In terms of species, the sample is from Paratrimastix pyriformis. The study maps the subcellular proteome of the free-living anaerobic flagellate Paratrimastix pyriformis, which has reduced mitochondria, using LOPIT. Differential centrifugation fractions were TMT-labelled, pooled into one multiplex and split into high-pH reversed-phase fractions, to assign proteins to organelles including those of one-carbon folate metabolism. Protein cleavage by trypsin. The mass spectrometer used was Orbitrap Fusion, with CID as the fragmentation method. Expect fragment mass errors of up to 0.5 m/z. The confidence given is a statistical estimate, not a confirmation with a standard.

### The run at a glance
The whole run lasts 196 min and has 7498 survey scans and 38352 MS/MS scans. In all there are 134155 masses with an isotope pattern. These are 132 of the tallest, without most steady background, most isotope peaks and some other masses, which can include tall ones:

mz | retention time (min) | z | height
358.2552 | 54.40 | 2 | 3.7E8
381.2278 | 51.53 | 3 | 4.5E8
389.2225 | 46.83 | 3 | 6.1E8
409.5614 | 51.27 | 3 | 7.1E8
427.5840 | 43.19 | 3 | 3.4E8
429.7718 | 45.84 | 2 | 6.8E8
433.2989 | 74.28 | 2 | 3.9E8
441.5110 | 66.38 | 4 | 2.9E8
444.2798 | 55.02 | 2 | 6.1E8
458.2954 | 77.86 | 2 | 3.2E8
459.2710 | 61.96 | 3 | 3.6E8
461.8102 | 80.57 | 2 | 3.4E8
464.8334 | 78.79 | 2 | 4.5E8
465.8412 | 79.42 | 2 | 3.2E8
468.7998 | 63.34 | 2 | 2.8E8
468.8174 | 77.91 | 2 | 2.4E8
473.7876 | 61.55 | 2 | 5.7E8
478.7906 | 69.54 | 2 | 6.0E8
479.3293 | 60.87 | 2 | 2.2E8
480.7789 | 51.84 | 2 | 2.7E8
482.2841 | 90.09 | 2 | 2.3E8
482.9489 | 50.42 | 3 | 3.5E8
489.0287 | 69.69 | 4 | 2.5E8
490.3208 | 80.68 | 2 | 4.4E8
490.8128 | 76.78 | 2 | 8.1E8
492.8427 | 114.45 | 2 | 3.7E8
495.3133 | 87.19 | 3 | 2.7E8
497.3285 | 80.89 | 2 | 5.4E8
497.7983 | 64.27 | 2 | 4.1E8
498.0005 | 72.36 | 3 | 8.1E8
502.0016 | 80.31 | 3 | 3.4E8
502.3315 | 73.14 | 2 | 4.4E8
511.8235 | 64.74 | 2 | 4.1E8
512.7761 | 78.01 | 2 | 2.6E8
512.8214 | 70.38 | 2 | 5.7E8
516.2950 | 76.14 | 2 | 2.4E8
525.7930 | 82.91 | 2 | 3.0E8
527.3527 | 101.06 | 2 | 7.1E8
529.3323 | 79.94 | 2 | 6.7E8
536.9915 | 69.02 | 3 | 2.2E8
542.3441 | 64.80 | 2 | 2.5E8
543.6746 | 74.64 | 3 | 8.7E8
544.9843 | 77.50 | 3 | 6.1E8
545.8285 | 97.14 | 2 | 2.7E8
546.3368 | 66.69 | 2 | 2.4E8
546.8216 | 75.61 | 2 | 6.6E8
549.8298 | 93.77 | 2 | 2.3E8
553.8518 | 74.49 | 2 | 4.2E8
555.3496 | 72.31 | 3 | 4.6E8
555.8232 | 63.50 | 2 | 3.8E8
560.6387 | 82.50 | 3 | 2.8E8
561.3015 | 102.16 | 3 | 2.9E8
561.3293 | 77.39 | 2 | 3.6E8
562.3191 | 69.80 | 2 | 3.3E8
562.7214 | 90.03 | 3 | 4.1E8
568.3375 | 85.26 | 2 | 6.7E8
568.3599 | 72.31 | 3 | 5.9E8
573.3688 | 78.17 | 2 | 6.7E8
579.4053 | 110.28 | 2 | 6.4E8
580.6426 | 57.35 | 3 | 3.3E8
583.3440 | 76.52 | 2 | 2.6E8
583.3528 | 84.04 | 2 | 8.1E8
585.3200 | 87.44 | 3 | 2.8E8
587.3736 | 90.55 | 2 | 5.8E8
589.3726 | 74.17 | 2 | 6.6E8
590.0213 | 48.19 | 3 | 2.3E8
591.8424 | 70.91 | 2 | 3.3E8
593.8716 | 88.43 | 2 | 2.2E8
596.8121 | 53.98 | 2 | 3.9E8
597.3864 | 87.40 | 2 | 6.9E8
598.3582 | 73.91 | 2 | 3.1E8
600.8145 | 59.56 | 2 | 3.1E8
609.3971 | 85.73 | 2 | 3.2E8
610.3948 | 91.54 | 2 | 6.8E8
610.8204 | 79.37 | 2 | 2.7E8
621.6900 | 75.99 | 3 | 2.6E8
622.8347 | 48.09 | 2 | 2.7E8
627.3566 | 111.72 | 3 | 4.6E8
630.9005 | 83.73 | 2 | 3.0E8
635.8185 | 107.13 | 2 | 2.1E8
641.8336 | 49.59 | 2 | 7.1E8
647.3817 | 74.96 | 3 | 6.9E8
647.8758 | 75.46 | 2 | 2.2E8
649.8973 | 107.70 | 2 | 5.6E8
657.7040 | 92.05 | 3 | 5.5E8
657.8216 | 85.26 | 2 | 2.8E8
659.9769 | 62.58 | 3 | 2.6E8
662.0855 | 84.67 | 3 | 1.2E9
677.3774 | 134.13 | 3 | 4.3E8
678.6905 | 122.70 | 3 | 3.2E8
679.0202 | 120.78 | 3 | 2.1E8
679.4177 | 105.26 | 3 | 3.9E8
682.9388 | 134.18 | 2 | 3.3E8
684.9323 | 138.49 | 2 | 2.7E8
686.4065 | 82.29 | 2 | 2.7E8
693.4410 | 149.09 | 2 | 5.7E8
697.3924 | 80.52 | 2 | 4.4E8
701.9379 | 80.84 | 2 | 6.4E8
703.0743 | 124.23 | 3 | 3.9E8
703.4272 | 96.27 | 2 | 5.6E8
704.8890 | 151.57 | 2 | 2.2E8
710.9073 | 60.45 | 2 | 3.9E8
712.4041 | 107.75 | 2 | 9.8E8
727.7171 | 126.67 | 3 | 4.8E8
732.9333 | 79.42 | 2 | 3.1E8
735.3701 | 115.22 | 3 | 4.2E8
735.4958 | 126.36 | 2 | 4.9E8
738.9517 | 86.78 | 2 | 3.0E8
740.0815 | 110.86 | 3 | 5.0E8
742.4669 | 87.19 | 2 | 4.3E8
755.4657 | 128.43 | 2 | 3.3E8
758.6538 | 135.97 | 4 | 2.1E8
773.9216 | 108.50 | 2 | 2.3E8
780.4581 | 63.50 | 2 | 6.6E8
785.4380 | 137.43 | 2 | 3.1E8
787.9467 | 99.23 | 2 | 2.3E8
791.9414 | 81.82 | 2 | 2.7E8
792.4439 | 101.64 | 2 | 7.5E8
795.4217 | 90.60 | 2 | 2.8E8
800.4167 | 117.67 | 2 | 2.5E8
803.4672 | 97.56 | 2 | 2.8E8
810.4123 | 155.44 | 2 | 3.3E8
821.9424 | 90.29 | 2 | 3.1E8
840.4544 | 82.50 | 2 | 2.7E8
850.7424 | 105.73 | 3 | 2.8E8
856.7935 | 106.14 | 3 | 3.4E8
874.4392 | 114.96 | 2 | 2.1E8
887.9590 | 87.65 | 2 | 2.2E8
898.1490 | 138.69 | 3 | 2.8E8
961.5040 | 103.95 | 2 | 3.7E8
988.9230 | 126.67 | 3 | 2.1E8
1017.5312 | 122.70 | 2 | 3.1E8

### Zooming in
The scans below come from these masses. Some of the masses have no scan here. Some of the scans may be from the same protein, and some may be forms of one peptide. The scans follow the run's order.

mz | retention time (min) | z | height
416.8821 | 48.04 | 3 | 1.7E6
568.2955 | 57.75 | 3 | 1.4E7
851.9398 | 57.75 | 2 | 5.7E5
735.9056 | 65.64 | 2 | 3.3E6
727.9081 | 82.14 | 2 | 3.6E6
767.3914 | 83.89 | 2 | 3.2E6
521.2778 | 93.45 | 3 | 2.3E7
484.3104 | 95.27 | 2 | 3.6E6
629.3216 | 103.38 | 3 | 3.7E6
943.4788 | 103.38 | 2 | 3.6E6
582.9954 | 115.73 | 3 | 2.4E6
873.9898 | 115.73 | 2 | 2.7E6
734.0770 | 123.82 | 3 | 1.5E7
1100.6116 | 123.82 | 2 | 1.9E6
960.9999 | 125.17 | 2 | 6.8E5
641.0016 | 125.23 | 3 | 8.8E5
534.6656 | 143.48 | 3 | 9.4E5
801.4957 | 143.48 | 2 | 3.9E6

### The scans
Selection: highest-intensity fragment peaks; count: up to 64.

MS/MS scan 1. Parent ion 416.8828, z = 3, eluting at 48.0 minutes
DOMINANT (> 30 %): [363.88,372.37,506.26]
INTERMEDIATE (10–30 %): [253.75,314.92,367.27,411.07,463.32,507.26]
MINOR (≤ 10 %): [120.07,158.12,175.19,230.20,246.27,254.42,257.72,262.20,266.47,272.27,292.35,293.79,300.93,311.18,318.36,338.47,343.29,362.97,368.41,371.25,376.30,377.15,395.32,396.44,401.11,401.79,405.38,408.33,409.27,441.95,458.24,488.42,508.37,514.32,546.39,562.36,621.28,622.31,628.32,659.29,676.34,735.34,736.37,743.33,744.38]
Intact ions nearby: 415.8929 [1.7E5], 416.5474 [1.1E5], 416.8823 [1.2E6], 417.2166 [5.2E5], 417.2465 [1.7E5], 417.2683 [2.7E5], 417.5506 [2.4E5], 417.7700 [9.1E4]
Putative peptide: [+229.1629]-HFNDPYAR
Probability correct: 0.99
Close rivals: nothing close
Protein: SAM-dependent methyltransferase (PAPYR_7326, A0ABQ8UFV0)
Fragment matches: 175.19 is y1+, 246.27 is y2+, 409.27 is y3+, 506.26 is y4+, 253.75 is y4++, 621.28 is y5+, 735.34 is y6+, 441.95 is y7++, 367.27 is b1+, 514.32 is b2+, 257.72 is b2++, 314.92 is b3++, 743.33 is b4+, 372.37 is b4++, 411.07 is precursor-H2O+++, 120.07 is imm(F), 507.26 is y4+ M+1, 622.31 is y5+ M+1, 736.37 is y6+ M+1, 744.38 is b4+ M+1

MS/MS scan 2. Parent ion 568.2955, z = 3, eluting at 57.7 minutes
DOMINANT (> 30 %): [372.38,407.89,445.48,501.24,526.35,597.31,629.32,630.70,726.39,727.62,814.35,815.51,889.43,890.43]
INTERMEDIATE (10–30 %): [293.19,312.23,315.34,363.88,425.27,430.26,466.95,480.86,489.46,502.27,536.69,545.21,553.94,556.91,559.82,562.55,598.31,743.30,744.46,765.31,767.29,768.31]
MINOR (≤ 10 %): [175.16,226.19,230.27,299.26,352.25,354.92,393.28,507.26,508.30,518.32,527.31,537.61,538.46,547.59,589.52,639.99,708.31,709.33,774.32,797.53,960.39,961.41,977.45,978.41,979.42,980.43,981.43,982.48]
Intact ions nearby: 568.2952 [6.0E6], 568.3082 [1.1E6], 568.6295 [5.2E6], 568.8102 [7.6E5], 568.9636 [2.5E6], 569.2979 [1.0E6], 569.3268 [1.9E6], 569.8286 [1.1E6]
Putative peptide: [+229.1629]-EAAQNAYEATLHR
Probability correct: 0.99
Close rivals: nothing close
Protein: Glycolipid transfer protein (PAPYR_5931, A0ABQ8UIY4)
Fragment matches: 175.16 is y1+, 312.23 is y2+, 425.27 is y3+, 526.35 is y4+, 597.31 is y5+, 299.26 is y5++, 726.39 is y6+, 363.88 is y6++, 889.43 is y7+, 445.48 is y7++, 960.39 is y8+, 480.86 is y8++, 430.26 is b2+, 501.24 is b3+, 629.32 is b4+, 743.30 is b5+, 814.35 is b6+, 407.89 is b6++, 977.45 is b7+, 489.46 is b7++, 553.94 is b8++, 639.99 is b10++, 765.31 is b12++, 708.31 is y6-H2O+, 630.70 is b10-H2O++, 562.55 is precursor-H2O+++, 502.27 is b3+ M+1, 527.31 is y4+ M+1, 598.31 is y5+ M+1, 744.46 is b5+ M+1, 815.51 is b6+ M+1, 961.41 is y8+ M+1

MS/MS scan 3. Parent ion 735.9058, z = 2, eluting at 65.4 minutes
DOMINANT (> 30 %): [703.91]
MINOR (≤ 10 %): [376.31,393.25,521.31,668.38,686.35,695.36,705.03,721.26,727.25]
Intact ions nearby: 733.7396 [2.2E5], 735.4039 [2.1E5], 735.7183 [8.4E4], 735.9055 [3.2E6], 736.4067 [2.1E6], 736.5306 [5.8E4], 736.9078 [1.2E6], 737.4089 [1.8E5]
Putative peptide: [+229.1629]-YQAEM[+15.9949]NLK[+229.1629]
Probability correct: 0.99
Close rivals: nothing close
Protein: 60S ribosomal protein RL27 (PAPYR_1098, A0ABQ8UVH3)
Fragment matches: 376.31 is y1+

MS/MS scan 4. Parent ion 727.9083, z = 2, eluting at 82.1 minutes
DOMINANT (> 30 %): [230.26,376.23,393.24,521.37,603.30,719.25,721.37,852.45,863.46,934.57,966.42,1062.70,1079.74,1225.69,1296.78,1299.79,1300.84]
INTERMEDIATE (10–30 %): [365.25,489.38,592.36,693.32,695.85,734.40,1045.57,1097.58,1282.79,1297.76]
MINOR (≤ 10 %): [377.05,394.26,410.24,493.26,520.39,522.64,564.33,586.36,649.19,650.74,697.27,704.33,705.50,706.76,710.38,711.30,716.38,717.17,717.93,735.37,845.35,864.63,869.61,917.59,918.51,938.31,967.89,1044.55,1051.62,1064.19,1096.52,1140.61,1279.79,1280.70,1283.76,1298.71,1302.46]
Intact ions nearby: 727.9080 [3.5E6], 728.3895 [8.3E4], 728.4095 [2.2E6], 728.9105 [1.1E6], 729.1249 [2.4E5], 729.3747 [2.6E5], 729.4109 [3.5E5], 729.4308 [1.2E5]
Putative peptide: [+229.1629]-YQAEMNLK[+229.1629]
Probability correct: 0.99
Close rivals: nothing close
Protein: 60S ribosomal protein RL27 (PAPYR_1098, A0ABQ8UVH3)
Fragment matches: 376.23 is y1+, 489.38 is y2+, 603.30 is y3+, 734.40 is y4+, 863.46 is y5+, 934.57 is y6+, 1062.70 is y7+, 393.24 is b1+, 521.37 is b2+, 592.36 is b3+, 721.37 is b4+, 852.45 is b5+, 966.42 is b6+, 586.36 is y3-NH3+, 917.59 is y6-NH3+, 1044.55 is y7-H2O+, 1045.57 is y7-NH3+, 704.33 is b4-NH3+, 365.25 is a1+, 493.26 is a2+, 564.33 is a3+, 693.32 is a4+, 1051.62 is a7+, 719.25 is precursor-H2O++, 377.05 is y1+ M+1, 394.26 is b1+ M+1, 735.37 is y4+ M+1, 864.63 is y5+ M+1

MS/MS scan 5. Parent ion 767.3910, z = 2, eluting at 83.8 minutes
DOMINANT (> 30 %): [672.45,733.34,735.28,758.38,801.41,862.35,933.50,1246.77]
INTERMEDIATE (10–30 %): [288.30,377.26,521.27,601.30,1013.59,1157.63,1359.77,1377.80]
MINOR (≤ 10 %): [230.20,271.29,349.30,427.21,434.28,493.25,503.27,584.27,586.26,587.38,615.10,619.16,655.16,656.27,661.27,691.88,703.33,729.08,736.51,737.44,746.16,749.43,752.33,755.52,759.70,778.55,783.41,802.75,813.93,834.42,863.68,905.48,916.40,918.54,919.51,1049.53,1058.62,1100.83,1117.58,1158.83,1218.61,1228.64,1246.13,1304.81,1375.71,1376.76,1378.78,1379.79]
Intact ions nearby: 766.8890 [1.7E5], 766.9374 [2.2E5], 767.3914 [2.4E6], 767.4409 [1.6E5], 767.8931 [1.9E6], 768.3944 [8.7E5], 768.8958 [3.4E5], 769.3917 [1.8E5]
Putative peptide: [+229.1629]-FGSPDEAPSELR
Probability correct: 0.99
Close rivals: nothing close
Protein: SAM-dependent methyltransferase (PAPYR_7326, A0ABQ8UFV0)
Fragment matches: 288.30 is y2+, 601.30 is y5+, 672.45 is y6+, 801.41 is y7+, 916.40 is y8+, 1013.59 is y9+, 1157.63 is y11+, 377.26 is b1+, 434.28 is b2+, 521.27 is b3+, 733.34 is b5+, 862.35 is b6+, 933.50 is b7+, 1117.58 is b9+, 1246.77 is b10+, 1359.77 is b11+, 271.29 is y2-NH3+, 584.27 is y5-NH3+, 783.41 is y7-H2O+, 503.27 is b3-H2O+, 1228.64 is b10-H2O+, 349.30 is a1+, 493.25 is a3+, 834.42 is a6+, 905.48 is a7+, 1218.61 is a10+, 758.38 is precursor-H2O++, 1158.83 is y11+ M+1

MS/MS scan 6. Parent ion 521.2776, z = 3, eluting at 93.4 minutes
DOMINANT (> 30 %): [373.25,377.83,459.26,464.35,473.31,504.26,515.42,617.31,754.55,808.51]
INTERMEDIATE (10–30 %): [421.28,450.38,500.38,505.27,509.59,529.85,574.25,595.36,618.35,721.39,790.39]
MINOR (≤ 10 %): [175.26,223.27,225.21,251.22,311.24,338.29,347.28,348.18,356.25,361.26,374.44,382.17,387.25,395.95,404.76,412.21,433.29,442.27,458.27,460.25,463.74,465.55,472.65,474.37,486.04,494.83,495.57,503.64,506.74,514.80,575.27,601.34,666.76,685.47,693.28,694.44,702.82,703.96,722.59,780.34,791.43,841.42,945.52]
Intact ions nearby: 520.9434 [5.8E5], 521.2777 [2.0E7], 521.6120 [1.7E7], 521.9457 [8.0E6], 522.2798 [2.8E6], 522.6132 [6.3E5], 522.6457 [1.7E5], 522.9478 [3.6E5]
Putative peptide: [+229.1629]-MVNFSHIMPTR
Probability correct: 0.99
Close rivals: nothing close
Protein: 60S ribosomal protein RL27 (PAPYR_1098, A0ABQ8UVH3)
Fragment matches: 175.26 is y1+, 373.25 is y3+, 504.26 is y4+, 617.31 is y5+, 754.55 is y6+, 377.83 is y6++, 841.42 is y7+, 421.28 is y7++, 494.83 is y8++, 601.34 is y10++, 361.26 is b1+, 574.25 is b3+, 721.39 is b4+, 808.51 is b5+, 404.76 is b5++, 945.52 is b6+, 473.31 is b6++, 529.85 is b7++, 595.36 is b8++, 694.44 is b10++, 356.25 is y3-NH3+, 790.39 is b5-H2O+, 464.35 is b6-H2O++, 515.42 is precursor-H2O+++, 374.44 is y3+ M+1, 505.27 is y4+ M+1, 575.27 is b3+ M+1, 618.35 is y5+ M+1

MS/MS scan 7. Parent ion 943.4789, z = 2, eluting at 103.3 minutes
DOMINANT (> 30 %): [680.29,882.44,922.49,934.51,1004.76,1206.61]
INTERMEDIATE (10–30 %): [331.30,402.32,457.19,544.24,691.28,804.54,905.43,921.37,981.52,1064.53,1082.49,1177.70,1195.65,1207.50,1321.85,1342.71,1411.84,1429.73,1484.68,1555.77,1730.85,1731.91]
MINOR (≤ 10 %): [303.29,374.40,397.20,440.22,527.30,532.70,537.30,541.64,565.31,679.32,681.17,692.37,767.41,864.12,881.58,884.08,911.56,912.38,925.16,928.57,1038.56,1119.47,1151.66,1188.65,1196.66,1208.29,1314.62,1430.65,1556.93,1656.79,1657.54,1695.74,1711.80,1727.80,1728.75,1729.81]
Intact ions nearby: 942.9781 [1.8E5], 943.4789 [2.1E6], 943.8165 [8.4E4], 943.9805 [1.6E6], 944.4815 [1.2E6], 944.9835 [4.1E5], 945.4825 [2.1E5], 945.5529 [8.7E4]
Putative peptide: [+229.1629]-TAYDSDVTIFSPQGR
Probability correct: 0.99
Close rivals: nothing close
Protein: Proteasome subunit alpha type (PAPYR_5725, A0ABQ8UI99)
Fragment matches: 457.19 is y4+, 544.24 is y5+, 691.28 is y6+, 804.54 is y7+, 905.43 is y8+, 1004.76 is y9+, 1119.47 is y10+, 1206.61 is y11+, 1321.85 is y12+, 1484.68 is y13+, 1555.77 is y14+, 331.30 is b1+, 402.32 is b2+, 565.31 is b3+, 680.29 is b4+, 767.41 is b5+, 882.44 is b6+, 981.52 is b7+, 1082.49 is b8+, 1195.65 is b9+, 1342.71 is b10+, 1429.73 is b11+, 1711.80 is b14+, 440.22 is y4-NH3+, 527.30 is y5-NH3+, 1188.65 is y11-H2O+, 1064.53 is b8-H2O+, 1177.70 is b9-H2O+, 1411.84 is b11-H2O+, 303.29 is a1+, 374.40 is a2+, 537.30 is a3+, 1314.62 is a10+, 934.51 is precursor-H2O++, 681.17 is b4+ M+1, 692.37 is y6+ M+1, 1196.66 is b9+ M+1, 1207.50 is y11+ M+1, 1430.65 is b11+ M+1, 1556.93 is y14+ M+1

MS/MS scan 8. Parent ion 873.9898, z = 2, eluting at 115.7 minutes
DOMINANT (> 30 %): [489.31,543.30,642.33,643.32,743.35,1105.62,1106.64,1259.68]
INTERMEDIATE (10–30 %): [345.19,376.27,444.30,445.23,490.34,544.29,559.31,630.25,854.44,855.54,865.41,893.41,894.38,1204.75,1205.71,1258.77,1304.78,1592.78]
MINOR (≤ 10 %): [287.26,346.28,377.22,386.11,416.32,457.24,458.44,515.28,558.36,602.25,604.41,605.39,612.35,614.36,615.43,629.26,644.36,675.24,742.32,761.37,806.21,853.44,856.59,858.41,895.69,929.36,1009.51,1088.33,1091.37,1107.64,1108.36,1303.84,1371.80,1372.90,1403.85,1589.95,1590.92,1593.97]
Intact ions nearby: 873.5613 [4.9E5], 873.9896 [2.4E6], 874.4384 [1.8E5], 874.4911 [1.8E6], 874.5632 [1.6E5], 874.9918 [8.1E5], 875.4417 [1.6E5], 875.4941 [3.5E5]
Putative peptide: [+229.1629]-DVVVPDSMADLK[+229.1629]
Probability correct: 0.99
Close rivals: nothing close
Protein: 60S ribosomal protein RL27 (PAPYR_1098, A0ABQ8UVH3)
Fragment matches: 376.27 is y1+, 489.31 is y2+, 604.41 is y3+, 675.24 is y4+, 806.21 is y5+, 893.41 is y6+, 1105.62 is y8+, 1204.75 is y9+, 1303.84 is y10+, 345.19 is b1+, 444.30 is b2+, 543.30 is b3+, 642.33 is b4+, 854.44 is b6+, 1258.77 is b10+, 1371.80 is b11+, 416.32 is a2+, 515.28 is a3+, 614.36 is a4+, 377.22 is y1+ M+1, 445.23 is b2+ M+1, 490.34 is y2+ M+1, 544.29 is b3+ M+1, 643.32 is b4+ M+1, 1372.90 is b11+ M+1

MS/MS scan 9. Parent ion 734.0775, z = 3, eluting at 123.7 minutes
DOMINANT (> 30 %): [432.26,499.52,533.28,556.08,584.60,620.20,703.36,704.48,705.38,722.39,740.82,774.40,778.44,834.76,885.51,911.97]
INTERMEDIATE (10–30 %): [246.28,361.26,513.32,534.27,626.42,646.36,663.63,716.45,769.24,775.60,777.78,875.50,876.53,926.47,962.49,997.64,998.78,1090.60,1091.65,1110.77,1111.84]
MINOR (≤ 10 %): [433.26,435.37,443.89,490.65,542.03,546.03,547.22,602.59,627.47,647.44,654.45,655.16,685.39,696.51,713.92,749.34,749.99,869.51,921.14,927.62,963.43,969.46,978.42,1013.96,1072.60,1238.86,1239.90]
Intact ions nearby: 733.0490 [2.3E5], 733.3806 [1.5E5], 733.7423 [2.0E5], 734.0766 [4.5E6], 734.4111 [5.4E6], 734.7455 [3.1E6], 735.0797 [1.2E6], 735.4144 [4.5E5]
Putative peptide: [+229.1629]-VLALDQQIGASTAGLTADAR
Probability correct: 0.99
Close rivals: nothing close
Protein: Proteasome subunit alpha type (PAPYR_5725, A0ABQ8UI99)
Fragment matches: 246.28 is y2+, 361.26 is y3+, 432.26 is y4+, 533.28 is y5+, 646.36 is y6+, 703.36 is y7+, 774.40 is y8+, 875.50 is y9+, 962.49 is y10+, 1090.60 is y12+, 546.03 is y12++, 602.59 is y13++, 513.32 is b3+, 626.42 is b4+, 869.51 is b6+, 435.37 is b6++, 997.64 is b7+, 499.52 is b7++, 1110.77 is b8+, 556.08 is b8++, 1238.86 is b10+, 620.20 is b10++, 663.63 is b11++, 713.92 is b12++, 749.34 is b13++, 777.78 is b14++, 834.76 is b15++, 1013.96 is b19++, 685.39 is y7-H2O+, 1072.60 is y12-H2O+, 654.45 is b11-H2O++, 769.24 is b14-H2O++, 433.26 is y4+ M+1, 534.27 is y5+ M+1, 627.47 is b4+ M+1, 647.44 is y6+ M+1, 704.48 is y7+ M+1, 998.78 is b7+ M+1, 1091.65 is y12+ M+1, 1111.84 is b8+ M+1

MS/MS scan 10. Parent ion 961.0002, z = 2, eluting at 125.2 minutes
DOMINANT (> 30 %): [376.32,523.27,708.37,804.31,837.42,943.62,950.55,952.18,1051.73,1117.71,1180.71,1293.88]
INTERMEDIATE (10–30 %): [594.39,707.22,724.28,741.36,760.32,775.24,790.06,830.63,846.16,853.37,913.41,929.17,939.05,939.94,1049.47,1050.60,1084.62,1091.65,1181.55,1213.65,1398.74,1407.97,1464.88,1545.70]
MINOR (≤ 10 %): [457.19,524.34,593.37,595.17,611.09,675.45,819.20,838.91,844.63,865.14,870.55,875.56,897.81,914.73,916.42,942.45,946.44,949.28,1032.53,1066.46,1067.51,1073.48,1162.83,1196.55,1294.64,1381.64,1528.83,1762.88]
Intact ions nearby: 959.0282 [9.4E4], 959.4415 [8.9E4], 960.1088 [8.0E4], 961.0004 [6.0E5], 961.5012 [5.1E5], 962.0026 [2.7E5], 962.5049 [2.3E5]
Putative peptide: NDINGNIETLENAFK[+229.1629]
Probability correct: 0.99
Close rivals: nothing close
Protein: Glycolipid transfer protein (PAPYR_5931, A0ABQ8UIY4)
Fragment matches: 376.32 is y1+, 523.27 is y2+, 594.39 is y3+, 708.37 is y4+, 837.42 is y5+, 950.55 is y6+, 1051.73 is y7+, 1180.71 is y8+, 1293.88 is y9+, 1407.97 is y10+, 1464.88 is y11+, 790.06 is y12++, 457.19 is b4+, 741.36 is b7+, 870.55 is b8+, 1084.62 is b10+, 1213.65 is b11+, 1398.74 is b13+, 1545.70 is b14+, 611.09 is b6-NH3+, 853.37 is b8-NH3+, 1066.46 is b10-H2O+, 1067.51 is b10-NH3+, 1196.55 is b11-NH3+, 1381.64 is b13-NH3+, 1528.83 is b14-NH3+, 952.18 is precursor-H2O++, 524.34 is y2+ M+1, 1181.55 is y8+ M+1

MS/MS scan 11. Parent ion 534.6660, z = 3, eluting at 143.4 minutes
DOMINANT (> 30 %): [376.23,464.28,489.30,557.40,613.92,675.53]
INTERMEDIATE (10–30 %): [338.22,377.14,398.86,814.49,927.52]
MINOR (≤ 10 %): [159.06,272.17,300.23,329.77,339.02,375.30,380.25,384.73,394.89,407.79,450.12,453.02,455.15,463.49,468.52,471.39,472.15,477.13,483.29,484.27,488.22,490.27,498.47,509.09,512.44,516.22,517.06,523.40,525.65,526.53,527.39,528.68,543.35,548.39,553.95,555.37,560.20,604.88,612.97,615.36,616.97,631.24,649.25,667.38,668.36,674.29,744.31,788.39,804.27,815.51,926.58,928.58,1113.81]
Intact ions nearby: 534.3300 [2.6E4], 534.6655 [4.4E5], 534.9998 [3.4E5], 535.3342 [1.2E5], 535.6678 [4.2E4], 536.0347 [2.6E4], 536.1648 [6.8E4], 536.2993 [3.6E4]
Putative peptide: [+229.1629]-GPVPSFLWLK[+229.1629]
Probability correct: 0.99
Close rivals: nothing close
Protein: Glycolipid transfer protein (PAPYR_5931, A0ABQ8UIY4)
Fragment matches: 376.23 is y1+, 489.30 is y2+, 675.53 is y3+, 338.22 is y3++, 394.89 is y4++, 468.52 is y5++, 483.29 is b3+, 667.38 is b5+, 814.49 is b6+, 407.79 is b6++, 927.52 is b7+, 464.28 is b7++, 557.40 is b8++, 613.92 is b9++, 398.86 is b6-H2O++, 159.06 is imm(W), 377.14 is y1+ M+1, 484.27 is b3+ M+1, 490.27 is y2+ M+1, 815.51 is b6+ M+1, 928.58 is b7+ M+1

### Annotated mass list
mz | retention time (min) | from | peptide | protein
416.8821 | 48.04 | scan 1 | [+229.1629]-HFNDPYAR | SAM-dependent methyltransferase (A0ABQ8UFV0)
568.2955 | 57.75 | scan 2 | [+229.1629]-EAAQNAYEATLHR | Glycolipid transfer protein (A0ABQ8UIY4)
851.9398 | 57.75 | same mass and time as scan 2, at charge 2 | [+229.1629]-EAAQNAYEATLHR | Glycolipid transfer protein (A0ABQ8UIY4)
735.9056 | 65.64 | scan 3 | [+229.1629]-YQAEM[+15.9949]NLK[+229.1629] | 60S ribosomal protein RL27 (A0ABQ8UVH3)
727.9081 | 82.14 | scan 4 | [+229.1629]-YQAEMNLK[+229.1629] | 60S ribosomal protein RL27 (A0ABQ8UVH3)
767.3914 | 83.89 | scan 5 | [+229.1629]-FGSPDEAPSELR | SAM-dependent methyltransferase (A0ABQ8UFV0)
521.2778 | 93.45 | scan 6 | [+229.1629]-MVNFSHIMPTR | 60S ribosomal protein RL27 (A0ABQ8UVH3)
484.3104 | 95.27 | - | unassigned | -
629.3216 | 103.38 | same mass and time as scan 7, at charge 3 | [+229.1629]-TAYDSDVTIFSPQGR | Proteasome subunit alpha type (A0ABQ8UI99)
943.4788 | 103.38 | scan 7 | [+229.1629]-TAYDSDVTIFSPQGR | Proteasome subunit alpha type (A0ABQ8UI99)
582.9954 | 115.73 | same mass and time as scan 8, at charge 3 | [+229.1629]-DVVVPDSMADLK[+229.1629] | 60S ribosomal protein RL27 (A0ABQ8UVH3)
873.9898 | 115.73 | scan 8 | [+229.1629]-DVVVPDSMADLK[+229.1629] | 60S ribosomal protein RL27 (A0ABQ8UVH3)
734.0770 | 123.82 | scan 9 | [+229.1629]-VLALDQQIGASTAGLTADAR | Proteasome subunit alpha type (A0ABQ8UI99)
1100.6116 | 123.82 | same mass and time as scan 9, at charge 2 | [+229.1629]-VLALDQQIGASTAGLTADAR | Proteasome subunit alpha type (A0ABQ8UI99)
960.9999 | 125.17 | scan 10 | NDINGNIETLENAFK[+229.1629] | Glycolipid transfer protein (A0ABQ8UIY4)
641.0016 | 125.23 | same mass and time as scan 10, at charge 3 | NDINGNIETLENAFK[+229.1629] | Glycolipid transfer protein (A0ABQ8UIY4)
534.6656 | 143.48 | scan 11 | [+229.1629]-GPVPSFLWLK[+229.1629] | Glycolipid transfer protein (A0ABQ8UIY4)
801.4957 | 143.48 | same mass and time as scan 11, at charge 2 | [+229.1629]-GPVPSFLWLK[+229.1629] | Glycolipid transfer protein (A0ABQ8UIY4)

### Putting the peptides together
- Scans 1 and 5: 2 peptides of SAM-dependent methyltransferase (PAPYR_7326, A0ABQ8UFV0). These scans cover residues 33-40 and 302-313 of its 908 residues.
- Scans 2, 10 and 11: 3 peptides of Glycolipid transfer protein (PAPYR_5931, A0ABQ8UIY4). These scans cover residues 65-79, 104-113 and 135-147 of its 346 residues.
- Scans 3, 4, 6 and 8: 3 peptides of 60S ribosomal protein RL27 (PAPYR_1098, A0ABQ8UVH3). These scans cover residues 73-103 of its 134 residues.
- Scans 7 and 9: 2 peptides of Proteasome subunit alpha type (PAPYR_5725, A0ABQ8UI99). These scans cover residues 4-18 and 58-77 of its 237 residues.